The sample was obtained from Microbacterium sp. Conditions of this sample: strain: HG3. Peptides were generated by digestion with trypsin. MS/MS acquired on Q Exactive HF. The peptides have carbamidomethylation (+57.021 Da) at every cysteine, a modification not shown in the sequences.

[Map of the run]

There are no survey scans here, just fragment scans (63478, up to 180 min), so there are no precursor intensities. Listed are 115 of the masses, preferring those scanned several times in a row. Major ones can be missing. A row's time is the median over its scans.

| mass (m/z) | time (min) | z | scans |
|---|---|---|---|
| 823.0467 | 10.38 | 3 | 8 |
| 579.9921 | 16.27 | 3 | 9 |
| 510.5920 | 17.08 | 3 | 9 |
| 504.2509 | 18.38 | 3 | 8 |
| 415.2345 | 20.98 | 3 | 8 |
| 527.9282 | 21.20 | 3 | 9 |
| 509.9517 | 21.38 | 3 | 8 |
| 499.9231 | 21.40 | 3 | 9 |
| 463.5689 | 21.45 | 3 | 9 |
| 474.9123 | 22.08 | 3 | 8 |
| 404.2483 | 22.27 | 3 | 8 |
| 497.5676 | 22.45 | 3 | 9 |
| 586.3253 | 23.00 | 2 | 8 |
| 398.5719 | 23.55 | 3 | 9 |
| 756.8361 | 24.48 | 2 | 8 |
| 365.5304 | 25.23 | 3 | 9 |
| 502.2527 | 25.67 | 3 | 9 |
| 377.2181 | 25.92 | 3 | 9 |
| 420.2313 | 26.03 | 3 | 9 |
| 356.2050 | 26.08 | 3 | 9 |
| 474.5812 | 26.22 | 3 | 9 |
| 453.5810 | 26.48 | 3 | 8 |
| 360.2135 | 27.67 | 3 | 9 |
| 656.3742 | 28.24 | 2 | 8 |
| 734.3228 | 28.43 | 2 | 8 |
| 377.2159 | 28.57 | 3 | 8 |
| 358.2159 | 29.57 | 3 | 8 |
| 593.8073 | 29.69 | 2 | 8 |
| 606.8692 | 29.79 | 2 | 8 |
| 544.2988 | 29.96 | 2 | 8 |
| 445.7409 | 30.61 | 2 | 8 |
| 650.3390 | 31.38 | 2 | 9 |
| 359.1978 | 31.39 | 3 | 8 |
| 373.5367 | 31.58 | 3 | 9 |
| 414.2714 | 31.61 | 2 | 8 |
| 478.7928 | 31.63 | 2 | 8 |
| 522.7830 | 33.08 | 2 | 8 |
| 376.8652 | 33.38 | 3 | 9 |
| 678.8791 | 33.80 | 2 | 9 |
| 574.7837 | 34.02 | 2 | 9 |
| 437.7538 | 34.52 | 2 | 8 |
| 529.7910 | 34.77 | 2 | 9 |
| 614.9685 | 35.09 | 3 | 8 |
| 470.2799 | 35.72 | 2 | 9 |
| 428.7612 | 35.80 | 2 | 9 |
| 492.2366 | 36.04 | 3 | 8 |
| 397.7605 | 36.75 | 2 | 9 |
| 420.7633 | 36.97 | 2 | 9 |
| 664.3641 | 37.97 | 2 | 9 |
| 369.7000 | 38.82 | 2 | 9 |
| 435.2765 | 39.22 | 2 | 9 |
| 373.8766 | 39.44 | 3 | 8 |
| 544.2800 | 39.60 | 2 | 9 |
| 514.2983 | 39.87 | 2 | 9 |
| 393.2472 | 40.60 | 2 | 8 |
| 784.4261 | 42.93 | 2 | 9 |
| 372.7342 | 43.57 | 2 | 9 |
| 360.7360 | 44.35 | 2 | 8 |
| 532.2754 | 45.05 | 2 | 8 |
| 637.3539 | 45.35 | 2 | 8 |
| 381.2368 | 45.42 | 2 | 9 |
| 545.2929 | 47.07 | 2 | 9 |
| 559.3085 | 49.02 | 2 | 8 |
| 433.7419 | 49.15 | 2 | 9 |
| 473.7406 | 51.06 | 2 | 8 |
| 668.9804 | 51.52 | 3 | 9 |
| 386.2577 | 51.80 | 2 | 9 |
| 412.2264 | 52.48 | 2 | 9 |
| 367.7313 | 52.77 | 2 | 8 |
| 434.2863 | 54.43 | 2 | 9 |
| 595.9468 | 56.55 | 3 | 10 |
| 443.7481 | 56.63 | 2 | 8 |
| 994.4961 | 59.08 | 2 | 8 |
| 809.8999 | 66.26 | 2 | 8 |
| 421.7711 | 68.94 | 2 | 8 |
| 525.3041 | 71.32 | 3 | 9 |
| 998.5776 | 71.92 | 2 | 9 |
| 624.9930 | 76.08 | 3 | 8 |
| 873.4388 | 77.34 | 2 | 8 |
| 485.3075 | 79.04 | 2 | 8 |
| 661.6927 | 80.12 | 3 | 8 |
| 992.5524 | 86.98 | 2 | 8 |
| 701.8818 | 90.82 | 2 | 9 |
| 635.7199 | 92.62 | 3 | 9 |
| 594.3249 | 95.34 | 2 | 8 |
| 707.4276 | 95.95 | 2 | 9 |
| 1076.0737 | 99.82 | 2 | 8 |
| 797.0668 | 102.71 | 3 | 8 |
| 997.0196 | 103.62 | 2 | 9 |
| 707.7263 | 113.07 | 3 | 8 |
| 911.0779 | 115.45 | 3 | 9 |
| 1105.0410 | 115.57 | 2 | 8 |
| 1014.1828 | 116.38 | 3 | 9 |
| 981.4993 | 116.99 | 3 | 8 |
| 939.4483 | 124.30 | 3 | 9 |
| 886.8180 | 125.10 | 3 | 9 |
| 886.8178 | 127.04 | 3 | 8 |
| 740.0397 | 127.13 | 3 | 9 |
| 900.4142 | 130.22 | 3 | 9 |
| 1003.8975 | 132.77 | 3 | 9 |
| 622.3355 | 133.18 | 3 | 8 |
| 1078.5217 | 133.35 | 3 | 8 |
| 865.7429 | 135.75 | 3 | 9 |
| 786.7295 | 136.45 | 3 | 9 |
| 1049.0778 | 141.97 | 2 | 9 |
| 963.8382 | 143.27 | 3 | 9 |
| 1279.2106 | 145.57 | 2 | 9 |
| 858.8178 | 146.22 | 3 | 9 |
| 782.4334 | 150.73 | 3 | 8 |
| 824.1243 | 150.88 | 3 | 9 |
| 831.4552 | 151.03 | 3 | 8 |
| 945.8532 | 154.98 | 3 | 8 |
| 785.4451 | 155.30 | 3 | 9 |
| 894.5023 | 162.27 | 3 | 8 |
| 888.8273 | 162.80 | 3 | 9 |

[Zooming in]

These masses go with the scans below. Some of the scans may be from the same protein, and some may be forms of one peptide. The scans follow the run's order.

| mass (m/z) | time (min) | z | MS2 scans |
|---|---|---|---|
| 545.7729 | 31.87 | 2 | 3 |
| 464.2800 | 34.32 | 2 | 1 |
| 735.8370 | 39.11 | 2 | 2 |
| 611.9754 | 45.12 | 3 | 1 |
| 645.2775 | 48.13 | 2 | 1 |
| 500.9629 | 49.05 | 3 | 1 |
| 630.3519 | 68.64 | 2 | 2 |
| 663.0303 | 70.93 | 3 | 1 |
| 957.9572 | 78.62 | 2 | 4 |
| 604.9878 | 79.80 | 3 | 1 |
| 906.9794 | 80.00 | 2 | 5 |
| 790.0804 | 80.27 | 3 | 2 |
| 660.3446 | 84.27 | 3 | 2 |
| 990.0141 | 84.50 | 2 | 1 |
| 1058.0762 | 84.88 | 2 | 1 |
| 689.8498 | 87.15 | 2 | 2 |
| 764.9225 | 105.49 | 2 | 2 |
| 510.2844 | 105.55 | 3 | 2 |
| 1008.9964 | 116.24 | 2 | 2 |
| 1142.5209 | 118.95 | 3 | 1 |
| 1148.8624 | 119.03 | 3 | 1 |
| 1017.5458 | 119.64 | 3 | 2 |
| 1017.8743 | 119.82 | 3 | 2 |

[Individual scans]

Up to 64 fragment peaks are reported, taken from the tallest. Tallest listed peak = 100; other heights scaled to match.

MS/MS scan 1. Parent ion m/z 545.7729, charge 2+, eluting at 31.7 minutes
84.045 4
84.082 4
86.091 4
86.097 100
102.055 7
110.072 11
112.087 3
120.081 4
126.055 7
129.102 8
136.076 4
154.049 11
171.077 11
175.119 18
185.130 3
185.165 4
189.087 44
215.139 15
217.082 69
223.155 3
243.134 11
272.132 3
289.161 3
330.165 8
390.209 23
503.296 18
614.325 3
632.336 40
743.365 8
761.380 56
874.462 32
Putative peptide: SEIEEITNR
Confidence: 0.99
Could also be: none
Explained peaks: imm. L/I (86.097) | b2 (217.082) | y6 (761.380) | a2 (189.087) | y5 (632.336) | y7 (874.462) | y3 (390.209) | y4 (503.296) | y1 (175.119) | int. IT (215.139) | int. EI (243.134) | y6-H2O (743.365) | b3 (330.165) | imm. E (102.055) | imm. E-H2O (84.045) | imm. R-NH3 (112.087) | y5-H2O (614.325) | y2 (289.161) | y2-NH3 (272.132)

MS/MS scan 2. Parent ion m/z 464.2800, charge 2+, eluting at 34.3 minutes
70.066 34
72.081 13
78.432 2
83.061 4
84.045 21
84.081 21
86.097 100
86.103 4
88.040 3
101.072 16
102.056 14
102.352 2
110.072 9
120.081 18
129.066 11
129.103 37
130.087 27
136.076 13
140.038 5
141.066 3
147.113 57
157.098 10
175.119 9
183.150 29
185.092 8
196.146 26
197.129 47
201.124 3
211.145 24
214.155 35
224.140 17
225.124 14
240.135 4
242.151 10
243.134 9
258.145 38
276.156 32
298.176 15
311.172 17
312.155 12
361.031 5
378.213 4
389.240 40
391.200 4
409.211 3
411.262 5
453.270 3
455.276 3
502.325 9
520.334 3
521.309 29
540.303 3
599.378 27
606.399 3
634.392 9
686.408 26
Putative peptide: QLSPIIEK
Confidence: 0.99
Could also be: none
Explained peaks: imm. L/I (86.097) | y1 (147.113) | y3 (389.240) | y2-H2O (258.145) | y1-H2O (129.103) | a2 (214.155) | imm. P (70.066) | y2 (276.156) | b5-H2O (521.309) | int. PI-CO (183.150) | y1-NH3 (130.087) | y5 (599.378) | y6 (686.408) | int. PI (211.145) | imm. E-H2O (84.045) | imm. K-NH3 (84.081) | b2-H2O (224.140) | b3-H2O (311.172) | a1 (101.072) | int. LSP (298.176) | b2-NH3 (225.124) | imm. E (102.056) | b3-NH3 (312.155) | b2 (242.151) | int. SP-CO (157.098) | y4 (502.325) | b6-H2O (634.392) | int. IE (243.134) | int. SP (185.092) | int. LSPI (411.262) | precursor-H2O^2+ (455.276) | b4-NH3 (409.211) | int. PIIE (453.270) | int. LS (201.124)

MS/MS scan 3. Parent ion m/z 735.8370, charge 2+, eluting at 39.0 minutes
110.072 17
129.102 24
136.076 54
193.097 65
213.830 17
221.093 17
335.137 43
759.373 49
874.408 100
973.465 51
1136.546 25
Putative peptide: GYNYVDGNNELGR
Confidence: 0.90
Could also be: none
Explained peaks: y8 (874.408) | a2 (193.097) | imm. Y (136.076) | y9 (973.465) | y7 (759.373) | b3 (335.137) | y10 (1136.546) | b2 (221.093)

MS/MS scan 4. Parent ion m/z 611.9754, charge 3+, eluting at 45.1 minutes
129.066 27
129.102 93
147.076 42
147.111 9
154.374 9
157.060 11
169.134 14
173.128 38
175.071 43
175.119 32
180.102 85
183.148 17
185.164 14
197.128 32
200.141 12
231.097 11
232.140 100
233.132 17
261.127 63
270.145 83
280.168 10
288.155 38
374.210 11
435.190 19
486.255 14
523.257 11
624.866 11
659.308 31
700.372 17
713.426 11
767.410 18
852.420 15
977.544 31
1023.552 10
Putative peptide: SSLM[Oxidation]LLSDGVRPSNEGR
Confidence: 0.90
Could also be: none
Explained peaks: y2 (232.140) | b3-H2O (270.145) | int. LM[Oxidation] (261.127) | b2 (175.071) | a2 (147.076) | b3 (288.155) | y1 (175.119) | y6 (659.308) | b4 (435.190) | y13^2+ (700.372) | int. LM[Oxidation]-CO (233.132) | y9^2+ (486.255) | b2-H2O (157.060) | int. LM[Oxidation]L (374.210)

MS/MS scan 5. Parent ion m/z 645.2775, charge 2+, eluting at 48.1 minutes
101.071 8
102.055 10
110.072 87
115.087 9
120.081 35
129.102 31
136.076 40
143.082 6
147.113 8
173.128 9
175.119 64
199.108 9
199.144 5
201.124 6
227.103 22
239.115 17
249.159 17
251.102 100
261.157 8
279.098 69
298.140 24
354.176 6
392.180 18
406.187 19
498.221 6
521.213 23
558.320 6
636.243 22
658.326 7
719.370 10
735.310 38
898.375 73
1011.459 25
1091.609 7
Putative peptide: DYIYVDDCAR
Confidence: 0.99
Could also be: none
Explained peaks: a2 (251.102) | y7 (898.375) | b2 (279.098) | y1 (175.119) | imm. Y (136.076) | y6 (735.310) | y8 (1011.459) | y4 (521.213) | y5 (636.243) | y3 (406.187) | b3 (392.180)

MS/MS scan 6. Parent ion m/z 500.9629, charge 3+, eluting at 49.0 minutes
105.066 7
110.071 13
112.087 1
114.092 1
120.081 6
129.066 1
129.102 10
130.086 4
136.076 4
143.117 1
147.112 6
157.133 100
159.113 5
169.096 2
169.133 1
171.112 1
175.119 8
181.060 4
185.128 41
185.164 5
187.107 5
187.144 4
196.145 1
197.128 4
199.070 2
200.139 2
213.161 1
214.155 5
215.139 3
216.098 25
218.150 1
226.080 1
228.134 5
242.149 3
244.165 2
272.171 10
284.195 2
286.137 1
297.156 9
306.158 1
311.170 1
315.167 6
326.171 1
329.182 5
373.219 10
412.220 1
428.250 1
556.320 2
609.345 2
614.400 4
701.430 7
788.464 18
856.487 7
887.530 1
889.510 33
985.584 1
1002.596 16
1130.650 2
Putative peptide: AIVSQLTSSLKTPR
Confidence: 0.99
Could also be: none
Explained peaks: a2 (157.133) | b2 (185.128) | y8 (889.510) | int. SQ (216.098) | y7 (788.464) | y9 (1002.596) | y2 (272.171) | y3 (373.219) | int. VSQ-H2O (297.156) | y1 (175.119) | y6 (701.430) | int. VSQ (315.167) | int. SQL (329.182) | int. VS-CO (159.113) | int. QL-CO (214.155) | int. VS (187.107) | int. IV-CO (185.164) | y5 (614.400) | int. LT-H2O (197.128) | int. LT-CO (187.144) | int. LT (215.139) | int. QL (242.149) | b11-NH3^2+ (556.320) | b3 (284.195) | y10 (1130.650) | int. VS-H2O (169.096) | y11^2+ (609.345) | int. IVSQ (428.250) | int. SQL-H2O (311.170) | int. IV (213.161) | imm. R-NH3 (112.087)

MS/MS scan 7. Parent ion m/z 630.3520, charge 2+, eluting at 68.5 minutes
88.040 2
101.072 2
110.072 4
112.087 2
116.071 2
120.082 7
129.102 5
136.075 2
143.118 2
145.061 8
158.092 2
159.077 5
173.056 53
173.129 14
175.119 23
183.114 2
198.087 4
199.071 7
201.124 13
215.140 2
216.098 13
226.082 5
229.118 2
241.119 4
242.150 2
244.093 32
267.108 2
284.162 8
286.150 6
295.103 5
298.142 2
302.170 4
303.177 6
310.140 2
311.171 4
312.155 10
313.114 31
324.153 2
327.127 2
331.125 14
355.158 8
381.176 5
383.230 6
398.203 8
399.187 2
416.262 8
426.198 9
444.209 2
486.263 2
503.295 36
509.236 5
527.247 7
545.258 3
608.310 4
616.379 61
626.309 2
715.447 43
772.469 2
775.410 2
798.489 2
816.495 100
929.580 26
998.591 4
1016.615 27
Putative peptide: DGASLTVISLQR
Confidence: 0.99
Could also be: none
Explained peaks: y7 (816.495) | y5 (616.379) | b2 (173.056) | y6 (715.447) | y4 (503.295) | b3 (244.093) | b4-H2O (313.114) | y9 (1016.615) | y8 (929.580) | y1 (175.119) | int. SL-CO (173.129) | b4 (331.125) | a3 (216.098) | int. SL (201.124) | b5-H2O (426.198) | a2 (145.061) | y3 (416.262) | int. SLT-H2O (284.162) | b6-H2O (527.247) | y2 (303.177) | y2-NH3 (286.150) | b3-H2O (226.082) | int. AS (159.077) | int. SLT (302.170) | b6 (545.258) | y7-H2O (798.489) | int. LT (215.140) | int. SL-H2O (183.114) | b5 (444.209) | y1-NH3 (158.092) | imm. Q (101.072) | int. LQ (242.150) | imm. R-NH3 (112.087) | y4-NH3 (486.263) | a1 (88.040)

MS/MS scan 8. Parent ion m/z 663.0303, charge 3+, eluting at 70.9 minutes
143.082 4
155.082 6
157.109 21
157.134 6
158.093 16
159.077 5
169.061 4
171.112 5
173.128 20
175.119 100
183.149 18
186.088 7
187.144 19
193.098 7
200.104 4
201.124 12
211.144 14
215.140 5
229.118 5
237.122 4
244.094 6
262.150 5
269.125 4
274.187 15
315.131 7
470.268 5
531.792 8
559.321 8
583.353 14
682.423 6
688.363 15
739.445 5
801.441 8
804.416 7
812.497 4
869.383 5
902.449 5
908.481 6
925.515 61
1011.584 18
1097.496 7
Putative peptide: RIEALVGADAFRELAAER
Confidence: 0.90
Could also be: none
Explained peaks: y1 (175.119) | b9 (925.515) | y1-H2O (157.109) | y1-NH3 (158.093) | y6 (688.363) | b5 (583.353) | y9^2+ (531.792) | y5 (559.321) | int. GADA (315.131) | b9-NH3 (908.481) | b6 (682.423) | int. GAD (244.094) | b7 (739.445) | b4 (470.268) | int. AA (143.082)

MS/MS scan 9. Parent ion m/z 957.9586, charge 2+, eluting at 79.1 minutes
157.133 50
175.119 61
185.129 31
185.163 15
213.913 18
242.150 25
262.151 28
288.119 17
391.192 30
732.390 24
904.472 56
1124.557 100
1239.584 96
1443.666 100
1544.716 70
Putative peptide: ALGETGFDGYTALEVESR
Confidence: 0.99
Could also be: none
Explained peaks: y10 (1124.557) | y13 (1443.666) | y11 (1239.584) | y14 (1544.716) | y1 (175.119) | y8 (904.472) | a2 (157.133) | b2 (185.129) | y3 (391.192) | y2 (262.151) | b3 (242.150) | y6 (732.390) | int. GET (288.119)

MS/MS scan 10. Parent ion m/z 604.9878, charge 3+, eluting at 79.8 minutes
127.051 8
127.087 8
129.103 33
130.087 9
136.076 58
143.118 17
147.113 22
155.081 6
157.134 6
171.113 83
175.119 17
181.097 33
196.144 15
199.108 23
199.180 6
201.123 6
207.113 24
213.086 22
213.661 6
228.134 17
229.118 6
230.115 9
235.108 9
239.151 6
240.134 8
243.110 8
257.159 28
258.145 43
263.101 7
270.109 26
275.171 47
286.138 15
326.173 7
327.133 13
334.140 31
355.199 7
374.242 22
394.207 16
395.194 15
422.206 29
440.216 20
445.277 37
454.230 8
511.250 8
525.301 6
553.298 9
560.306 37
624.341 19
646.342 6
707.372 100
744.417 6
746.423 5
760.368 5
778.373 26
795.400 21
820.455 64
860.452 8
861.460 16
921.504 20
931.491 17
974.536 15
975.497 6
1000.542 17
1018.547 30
Putative peptide: LGGPDLAGNPTLFDAVQK
Confidence: 0.99
Could also be: none
Explained peaks: y6 (707.372) | b2 (171.113) | y7 (820.455) | y2 (275.171) | y2-NH3 (258.145) | y5 (560.306) | y4 (445.277) | int. PT-H2O (181.097) | y1-H2O (129.103) | int. FDA (334.140) | b5-H2O (422.206) | y2-H2O (257.159) | int. GPD (270.109) | b9-NH3 (778.373) | int. PT (199.108) | y1 (147.113) | int. PD (213.086) | y3 (374.242) | b9 (795.400) | y8 (921.504) | b5 (440.216) | b7 (624.341) | a2 (143.118) | y9-H2O (1000.542) | b3 (228.134) | int. DAV (286.138) | int. GGPD (327.133) | y1-NH3 (130.087) | int. FD-CO (235.108) | b6 (553.298) | int. AGN (243.110) | int. GP-CO (127.087) | int. PDLAG (454.230) | int. PDL (326.173) | int. FD (263.101) | a6 (525.301) | b11-H2O (975.497) | int. GP (155.081) | int. DL (229.118) | int. DL-CO (201.123)

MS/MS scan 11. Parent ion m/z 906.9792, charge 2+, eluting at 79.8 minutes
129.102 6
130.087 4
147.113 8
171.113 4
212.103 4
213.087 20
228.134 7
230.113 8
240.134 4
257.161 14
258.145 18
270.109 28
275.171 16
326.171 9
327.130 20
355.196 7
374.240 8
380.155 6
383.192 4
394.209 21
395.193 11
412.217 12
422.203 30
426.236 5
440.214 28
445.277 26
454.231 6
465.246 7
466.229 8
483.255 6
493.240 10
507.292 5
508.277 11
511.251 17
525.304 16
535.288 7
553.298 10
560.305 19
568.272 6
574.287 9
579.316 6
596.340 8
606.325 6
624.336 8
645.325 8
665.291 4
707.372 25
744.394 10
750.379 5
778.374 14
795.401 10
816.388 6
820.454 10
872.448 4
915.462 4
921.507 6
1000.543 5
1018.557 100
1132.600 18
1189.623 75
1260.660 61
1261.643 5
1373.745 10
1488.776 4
The same neutral mass as scan 10, in a different charge state and at about the same time. The peaks in common include scan 10's y1, y2, y3, y4, y5, y6, y7 and y8.
Putative peptide: LGGPDLAGNPTLFDAVQK
Confidence: 0.99
Could also be: none
Explained peaks: y9 (1018.557) | y11 (1189.623) | y12 (1260.660) | b5-H2O (422.203) | int. GPD (270.109) | b5 (440.214) | y4 (445.277) | y6 (707.372) | int. GGPD (327.130) | int. PD (213.087) | y5 (560.305) | y2-NH3 (258.145) | y10 (1132.600) | y2 (275.171) | a6 (525.304) | b9-NH3 (778.374) | y2-H2O (257.161) | a5 (412.217) | b6 (553.298) | y7 (820.454) | b9 (795.401) | y13 (1373.745) | int. PDL (326.171) | int. PTLFD (574.287) | y3 (374.240) | a7 (596.340) | b7 (624.336) | y1 (147.113) | int. PTLFDA (645.325) | b6-H2O (535.288) | b3 (228.134) | b7-H2O (606.325) | int. PDLAG (454.231) | int. PDLAGN (568.272) | y8 (921.507) | y1-H2O (129.102) | y9-H2O (1000.543) | int. NPTL (426.236) | b2 (171.113) | y1-NH3 (130.087) | y14 (1488.776) | int. NP (212.103) | int. GPDL (383.192)

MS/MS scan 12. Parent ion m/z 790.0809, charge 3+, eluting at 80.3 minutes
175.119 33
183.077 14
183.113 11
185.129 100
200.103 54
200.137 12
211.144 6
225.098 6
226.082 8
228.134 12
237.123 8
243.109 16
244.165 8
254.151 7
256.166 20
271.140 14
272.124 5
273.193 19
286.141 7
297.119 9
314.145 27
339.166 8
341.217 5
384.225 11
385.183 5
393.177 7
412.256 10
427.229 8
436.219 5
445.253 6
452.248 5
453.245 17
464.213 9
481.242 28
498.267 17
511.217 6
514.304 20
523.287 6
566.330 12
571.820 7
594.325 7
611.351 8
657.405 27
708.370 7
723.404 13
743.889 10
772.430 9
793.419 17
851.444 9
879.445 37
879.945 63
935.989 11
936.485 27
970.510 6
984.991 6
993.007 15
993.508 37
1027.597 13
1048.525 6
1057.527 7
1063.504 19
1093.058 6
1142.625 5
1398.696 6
Putative peptide: LAAQNLGDVASADDVRDLVNGVR
Confidence: 0.99
Could also be: none
Explained peaks: b2 (185.129) | y17^2+ M+1 (879.945) | int. AQ (200.103) | y17^2+ (879.445) | y1 (175.119) | b5-NH3 (481.242) | y6 (657.405) | b10-NH3 (936.485) | int. AQN (314.145) | y9^2+ (514.304) | b3 (256.166) | b5 (498.267) | y15^2+ (793.419) | int. QN (243.109) | y19^2+ (993.007) | int. AAQ (271.140) | y9 (1027.597) | int. NL (228.134) | b4 (384.225) | y18^2+ (935.989) | y14^2+ (743.889) | y7 (772.430) | b6 (611.351) | int. AQNL (427.229) | int. LGD (286.141) | y13^2+ (708.370) | y10^2+ (571.820) | b6-NH3 (594.325) | y13-NH3 (1398.696) | y20-NH3^2+ (1048.525) | y4 (445.253) | int. AAQN (385.183) | int. GDV (272.124) | y10 (1142.625)

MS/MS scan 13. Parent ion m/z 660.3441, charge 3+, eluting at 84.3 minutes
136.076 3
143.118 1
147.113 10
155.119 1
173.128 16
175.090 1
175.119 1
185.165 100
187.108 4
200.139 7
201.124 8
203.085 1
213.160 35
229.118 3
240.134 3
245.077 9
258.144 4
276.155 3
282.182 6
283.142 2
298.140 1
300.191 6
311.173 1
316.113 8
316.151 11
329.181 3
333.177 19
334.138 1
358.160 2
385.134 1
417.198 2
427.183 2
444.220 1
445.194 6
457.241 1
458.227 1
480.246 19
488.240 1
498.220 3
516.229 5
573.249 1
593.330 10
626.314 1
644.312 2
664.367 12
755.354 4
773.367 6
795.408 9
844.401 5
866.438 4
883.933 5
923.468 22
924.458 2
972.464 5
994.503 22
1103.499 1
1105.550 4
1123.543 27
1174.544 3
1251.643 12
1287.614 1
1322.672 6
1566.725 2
Putative peptide: IVSLDEAKEAGAMALFGEK
Confidence: 0.99
Could also be: none
Explained peaks: a2 (185.165) | b2 (213.160) | y11 (1123.543) | y9 (923.468) | y10 (994.503) | y3 (333.177) | y4 (480.246) | int. SL-CO (173.128) | y12 (1251.643) | y6 (664.367) | y3-NH3 (316.151) | y5 (593.330) | y1 (147.113) | int. DE (245.077) | y7 (795.408) | int. DEA (316.113) | int. SL (201.124) | int. AK (200.139) | b3 (300.191) | y13 (1322.672) | b3-H2O (282.182) | int. SLDE (445.194) | y17^2+ (883.933) | y8 (866.438) | int. VS (187.108) | y2-H2O (258.144) | int. EAK (329.181) | y2 (276.155) | int. LD (229.118) | int. LDE (358.160) | y18-H2O^2+ (924.458) | int. FGE (334.138) | int. EAK-H2O (311.173) | int. AM-CO (175.090) | int. EAKE (458.227) | int. AM (203.085)

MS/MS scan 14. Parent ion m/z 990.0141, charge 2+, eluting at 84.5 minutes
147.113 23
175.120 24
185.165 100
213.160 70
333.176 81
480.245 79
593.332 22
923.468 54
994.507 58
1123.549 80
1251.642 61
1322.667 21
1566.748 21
Same neutral mass as scan 13, in a different charge state and at about the same time. The peaks in common include that scan's y3, y4, y5, y9, y10, y11, y12 and y13.
Putative peptide: IVSLDEAKEAGAMALFGEK
Confidence: 0.99
Could also be: none
Explained peaks: a2 (185.165) | y3 (333.176) | y11 (1123.549) | y4 (480.245) | b2 (213.160) | y12 (1251.642) | y10 (994.507) | y9 (923.468) | y1 (147.113) | y5 (593.332) | y15 (1566.748) | y13 (1322.667)

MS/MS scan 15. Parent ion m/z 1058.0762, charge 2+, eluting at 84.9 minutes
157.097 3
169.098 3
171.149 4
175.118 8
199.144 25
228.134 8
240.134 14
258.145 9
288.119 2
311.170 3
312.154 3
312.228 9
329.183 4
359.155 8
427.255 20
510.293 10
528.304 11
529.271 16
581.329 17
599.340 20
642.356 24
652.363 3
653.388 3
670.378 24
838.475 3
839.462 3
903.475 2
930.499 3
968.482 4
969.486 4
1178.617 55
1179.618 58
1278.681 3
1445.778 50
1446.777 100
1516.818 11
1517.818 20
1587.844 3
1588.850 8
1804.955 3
Putative peptide: unassigned

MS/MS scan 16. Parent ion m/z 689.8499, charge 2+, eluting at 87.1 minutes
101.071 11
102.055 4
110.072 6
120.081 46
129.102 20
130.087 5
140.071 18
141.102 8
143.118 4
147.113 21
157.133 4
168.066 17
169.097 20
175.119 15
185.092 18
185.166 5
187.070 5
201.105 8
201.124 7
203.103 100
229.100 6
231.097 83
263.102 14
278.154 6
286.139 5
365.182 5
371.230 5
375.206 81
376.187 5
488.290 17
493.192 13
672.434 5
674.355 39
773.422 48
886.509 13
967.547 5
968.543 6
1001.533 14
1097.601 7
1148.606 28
Putative peptide: TEFDIVGELPMK
Confidence: 0.99
Could also be: none
Explained peaks: a2 (203.103) | b2 (231.097) | y3 (375.206) | y7 (773.422) | imm. F (120.081) | y6 (674.355) | y10 (1148.606) | y1 (147.113) | y1-H2O (129.102) | y4 (488.290) | int. FD (263.102) | y9 (1001.533) | y8 (886.509) | b4 (493.192) | int. PM-CO (201.105) | int. PM (229.100) | y2 (278.154) | int. FDI (376.187) | y1-NH3 (130.087) | int. GE (187.070) | int. VGE (286.139) | imm. E (102.055)

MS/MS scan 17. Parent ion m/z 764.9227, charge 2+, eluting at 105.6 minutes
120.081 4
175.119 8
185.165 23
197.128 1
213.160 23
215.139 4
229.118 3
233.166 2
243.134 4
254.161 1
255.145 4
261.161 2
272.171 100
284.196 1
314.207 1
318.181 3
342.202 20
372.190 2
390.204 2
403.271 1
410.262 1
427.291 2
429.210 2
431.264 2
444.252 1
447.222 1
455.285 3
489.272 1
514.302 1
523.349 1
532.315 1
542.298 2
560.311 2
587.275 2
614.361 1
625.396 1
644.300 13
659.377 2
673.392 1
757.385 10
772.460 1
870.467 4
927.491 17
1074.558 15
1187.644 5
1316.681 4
Putative peptide: LVELFGLIGAEDPR
Confidence: 0.99
Could also be: none
Explained peaks: y2 (272.171) | a2 (185.165) | b2 (213.160) | b3 (342.202) | y9 (927.491) | y10 (1074.558) | y6 (644.300) | y7 (757.385) | y1 (175.119) | y11 (1187.644) | imm. F (120.081) | y12 (1316.681) | int. EL-CO (215.139) | y2-NH3 (255.145) | y8 (870.467) | int. EL (243.134) | int. LFG (318.181) | int. VE (229.118) | b4 (455.285) | b6 (659.377) | int. ELF (390.204) | int. LF (261.161) | a4 (427.291) | int. ELF-H2O (372.190) | int. LFGL (431.264) | y5 (587.275) | int. LF-CO (233.166) | y2-H2O (254.161) | int. ELFG (447.222) | b7 (772.460) | int. VELF (489.272) | int. GLI (284.196) | a3 (314.207)

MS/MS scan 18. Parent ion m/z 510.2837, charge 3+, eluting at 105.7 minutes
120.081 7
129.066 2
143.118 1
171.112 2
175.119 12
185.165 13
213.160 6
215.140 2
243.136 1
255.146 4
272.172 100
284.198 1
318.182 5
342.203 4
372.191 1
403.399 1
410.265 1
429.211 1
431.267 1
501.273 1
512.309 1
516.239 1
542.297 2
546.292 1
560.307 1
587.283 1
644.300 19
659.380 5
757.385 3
Same neutral mass as scan 17, in a different charge state and at about the same time. The peaks in common include scan 17's b2, b3, b6, y1, y2, y5, y6 and y7.
Putative peptide: LVELFGLIGAEDPR
Confidence: 0.99
Could also be: none
Explained peaks: y2 (272.172) | y6 (644.300) | a2 (185.165) | y1 (175.119) | imm. F (120.081) | b2 (213.160) | b6 (659.380) | int. LFG (318.182) | b3 (342.203) | y2-NH3 (255.146) | y7 (757.385) | int. GA (129.066) | int. EL-CO (215.140) | int. GL (171.112) | int. LFGL (431.267) | y4 (516.239) | int. GL-CO (143.118) | int. GLI (284.198) | int. EL (243.136) | y5 (587.283)

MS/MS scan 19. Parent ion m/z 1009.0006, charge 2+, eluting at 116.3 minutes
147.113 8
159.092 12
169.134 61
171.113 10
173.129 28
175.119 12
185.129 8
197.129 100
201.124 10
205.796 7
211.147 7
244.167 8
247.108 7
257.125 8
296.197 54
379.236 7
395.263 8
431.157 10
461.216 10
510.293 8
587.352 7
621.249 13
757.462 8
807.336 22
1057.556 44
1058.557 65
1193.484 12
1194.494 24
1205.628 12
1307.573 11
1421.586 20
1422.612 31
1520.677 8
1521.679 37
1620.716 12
Putative peptide: TVPVVVDLWAEWCGPCK at M+1
Confidence: 0.90
Could also be: none
Explained peaks: int. VPV (296.197) | y12 M+1 (1521.679) | a2 (173.129) | y9 M+1 (1194.494) | y6 (807.336) | y11 (1421.586) | y5 (621.249) | y9 (1193.484) | imm. W (159.092) | y4 (461.216) | b2 (201.124) | int. VPVV (395.263) | int. PVVVD (510.293) | y12 (1520.677) | y1 (147.113) | b4-H2O (379.236)

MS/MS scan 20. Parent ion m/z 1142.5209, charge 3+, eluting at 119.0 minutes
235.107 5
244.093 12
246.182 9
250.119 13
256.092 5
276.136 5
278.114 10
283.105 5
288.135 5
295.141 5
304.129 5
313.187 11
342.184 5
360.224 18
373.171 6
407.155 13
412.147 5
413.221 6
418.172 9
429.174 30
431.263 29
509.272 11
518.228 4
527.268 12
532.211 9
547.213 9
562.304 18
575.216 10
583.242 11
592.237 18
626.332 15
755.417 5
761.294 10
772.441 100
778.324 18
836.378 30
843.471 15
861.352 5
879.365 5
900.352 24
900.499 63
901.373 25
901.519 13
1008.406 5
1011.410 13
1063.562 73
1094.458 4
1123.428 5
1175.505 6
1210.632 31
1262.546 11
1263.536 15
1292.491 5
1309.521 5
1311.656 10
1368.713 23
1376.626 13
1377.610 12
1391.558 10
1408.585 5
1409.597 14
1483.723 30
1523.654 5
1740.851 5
Putative peptide: NANEYWTEDWVNYGTVDGTFYGAPLMANVK
Confidence: 0.99
Could also be: none
Explained peaks: y7 (772.441) | y10 (1063.562) | y9 (900.499) | y11 (1210.632) | y14 (1483.723) | b4 (429.174) | y4 (431.263) | y13 (1368.713) | y5 (562.304) | b6 (778.324) | b5 (592.237) | y3 (360.224) | int. PLMANV (626.332) | y8 (843.471) | int. NEY (407.155) | int. NY-CO (250.119) | int. NE (244.093) | int. PLMAN (527.268) | int. NY (278.114) | b6-NH3 (761.294) | b5-NH3 (575.216) | b11-NH3 (1391.558) | y2 (246.182) | int. APLM (413.221) | int. GTVD (373.171) | b10-NH3 (1292.491) | int. PLM (342.184) | b10 (1309.521) | b3-NH3 (283.105) | y17 (1740.851) | int. WT (288.135) | b7-H2O (861.352) | b7 (879.365) | b9 (1123.428) | y7-NH3 (755.417) | b11 (1408.585) | b8 (1008.406) | b4-NH3 (412.147)
Further peaks fit a co-eluting peptide: QIAWNGLGYEEDPAGSLTLFSFQPGYSDSM[Oxidation]K, charge 3, m/z 1142.20; its peaks: b3 (313.187) | y5 (583.242) | y10 (1175.505) | y11 (1262.546)

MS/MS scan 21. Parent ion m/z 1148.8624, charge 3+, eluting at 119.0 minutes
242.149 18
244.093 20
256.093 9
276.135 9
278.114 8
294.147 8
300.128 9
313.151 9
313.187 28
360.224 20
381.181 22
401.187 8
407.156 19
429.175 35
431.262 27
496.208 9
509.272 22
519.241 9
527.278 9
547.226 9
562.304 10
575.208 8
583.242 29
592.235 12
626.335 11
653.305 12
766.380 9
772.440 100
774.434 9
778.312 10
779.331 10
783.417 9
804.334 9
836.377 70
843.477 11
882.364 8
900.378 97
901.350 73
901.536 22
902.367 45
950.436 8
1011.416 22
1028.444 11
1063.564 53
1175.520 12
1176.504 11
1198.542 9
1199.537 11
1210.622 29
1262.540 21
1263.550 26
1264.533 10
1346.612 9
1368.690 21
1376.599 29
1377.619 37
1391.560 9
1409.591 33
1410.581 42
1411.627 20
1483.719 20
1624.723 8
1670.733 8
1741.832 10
Putative peptide: NANEYWTEDW[Oxidation]VNYGTVDGTFYGAPLMANVK at M+3
Confidence: 0.75
Could also be: NANEYW[Oxidation]TEDWVNYGTVDGTFYGAPLMANVK at M+3 (0.05); something unlisted (0.20)
Explained peaks (top candidate): y7 (772.440) | y10 (1063.564) | b4 (429.175) | y11 (1210.622) | y4 (431.262) | y13 (1368.690) | y14 (1483.719) | y3 (360.224) | int. NEY (407.156) | b5 (592.235) | int. PLMANV (626.335) | y8 (843.477) | y5 (562.304) | b6 (778.312) | b3 (300.128) | b5-NH3 (575.208)

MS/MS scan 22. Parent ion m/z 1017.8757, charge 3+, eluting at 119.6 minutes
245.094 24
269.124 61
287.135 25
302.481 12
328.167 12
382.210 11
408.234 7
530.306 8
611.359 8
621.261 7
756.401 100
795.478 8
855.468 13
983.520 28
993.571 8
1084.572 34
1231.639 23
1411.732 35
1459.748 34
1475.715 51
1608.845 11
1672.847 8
Putative peptide: AQSIPMVVALIAGQPVPM[Oxidation]FTGAVPEQQVR at M+1
Confidence: 0.60
Could also be: AQSIPM[Oxidation]VVALIAGQPVPMFTGAVPEQQVR at M+1 (0.20); AQSIPMVVALIAGQ[Deamidated]PVPM[Oxidation]FTGAVPEQQVR (0.05)
Explained peaks (top candidate): y6 (756.401) | b3-H2O (269.124) | y13 (1475.715) | y13-CH4SO (1411.732) | y10 (1084.572) | y9 (983.520) | b3 (287.135) | int. PM[Oxidation] (245.094) | y11 (1231.639) | y7 (855.468) | int. PMV (328.167) | b4-H2O (382.210) | y4 (530.306) | int. PMVVAL (611.359)

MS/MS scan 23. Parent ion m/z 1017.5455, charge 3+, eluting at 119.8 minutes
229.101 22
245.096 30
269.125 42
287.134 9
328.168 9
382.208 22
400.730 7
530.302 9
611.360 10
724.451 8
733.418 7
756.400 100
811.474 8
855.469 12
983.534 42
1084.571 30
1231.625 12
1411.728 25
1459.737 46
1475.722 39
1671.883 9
Putative peptide: AQSIPM[Oxidation]VVALIAGQPVPMFTGAVPEQQVR
Confidence: 0.50
Could also be: AQSIPMVVALIAGQPVPM[Oxidation]FTGAVPEQQVR (0.40)
Explained peaks (top candidate): y6 (756.400) | y13 (1459.737) | y9 (983.534) | b3-H2O (269.125) | int. PM[Oxidation] (245.096) | y10 (1084.571) | b4-H2O (382.208) | int. PM (229.101) | y7 (855.469) | y11 (1231.625) | b3 (287.134) | int. VPM (328.168) | y4 (530.302)

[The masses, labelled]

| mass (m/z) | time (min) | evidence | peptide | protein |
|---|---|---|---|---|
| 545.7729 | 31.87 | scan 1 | SEIEEITNR | alaS |
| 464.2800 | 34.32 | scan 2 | QLSPIIEK | Tetratricopeptide repeat protein (A0ACD4B1L1) |
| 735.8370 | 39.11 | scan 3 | GYNYVDGNNELGR | - |
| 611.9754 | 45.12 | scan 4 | SSLM[Oxidation]LLSDGVRPSNEGR | alaS |
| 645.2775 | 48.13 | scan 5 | DYIYVDDCAR | - |
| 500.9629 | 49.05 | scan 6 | AIVSQLTSSLKTPR | alaS |
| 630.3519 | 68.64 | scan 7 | DGASLTVISLQR | - |
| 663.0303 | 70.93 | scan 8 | RIEALVGADAFRELAAER | alaS |
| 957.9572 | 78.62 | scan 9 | ALGETGFDGYTALEVESR | alaS |
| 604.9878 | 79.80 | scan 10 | LGGPDLAGNPTLFDAVQK | Probable transcriptional regulatory protein F6W70_08635 (A0A4Y4BB00) |
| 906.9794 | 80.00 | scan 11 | LGGPDLAGNPTLFDAVQK | Probable transcriptional regulatory protein F6W70_08635 (A0A4Y4BB00) |
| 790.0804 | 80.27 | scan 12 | LAAQNLGDVASADDVRDLVNGVR | alaS |
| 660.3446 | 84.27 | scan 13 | IVSLDEAKEAGAMALFGEK | alaS |
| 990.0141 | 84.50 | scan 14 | IVSLDEAKEAGAMALFGEK | alaS |
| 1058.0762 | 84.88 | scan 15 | unknown | - |
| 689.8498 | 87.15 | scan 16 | TEFDIVGELPMK | alaS |
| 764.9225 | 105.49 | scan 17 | LVELFGLIGAEDPR | Tetratricopeptide repeat protein (A0ACD4B1L1) |
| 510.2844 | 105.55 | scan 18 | LVELFGLIGAEDPR | Tetratricopeptide repeat protein (A0ACD4B1L1) |
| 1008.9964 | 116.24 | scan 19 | TVPVVVDLWAEWCGPCK at M+1 | Tetratricopeptide repeat protein (A0ACD4B1L1) |
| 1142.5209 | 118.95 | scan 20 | NANEYWTEDWVNYGTVDGTFYGAPLMANVK | - |
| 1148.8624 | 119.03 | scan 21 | NANEYWTEDW[Oxidation]VNYGTVDGTFYGAPLMANVK at M+3 (uncertain) | - |
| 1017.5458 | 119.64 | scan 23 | AQSIPM[Oxidation]VVALIAGQPVPMFTGAVPEQQVR (site uncertain) | Tetratricopeptide repeat protein (A0ACD4B1L1) |
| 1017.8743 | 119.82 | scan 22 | AQSIPMVVALIAGQPVPM[Oxidation]FTGAVPEQQVR at M+1 (modification uncertain) | Tetratricopeptide repeat protein (A0ACD4B1L1) |

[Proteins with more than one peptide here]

- Scans 1, 4, 6, 8, 9, 12, 13, 14 and 16: 8 peptides of Alanine--tRNA ligase (alaS, A0AAJ5VE48, Microbacterium maritypicum). These scans cover residues 215-226, 287-303, 458-475, 617-625, 637-655, 702-733 and 781-803 of its 886 residues.
- Scans 2, 17, 18, 19, 22 and 23: 4 peptides of Tetratricopeptide repeat protein (NMQ05_09540, A0ACD4B1L1, Microbacterium maritypicum). These scans cover residues 55-79, 107-135 and 281-294 of its 307 residues.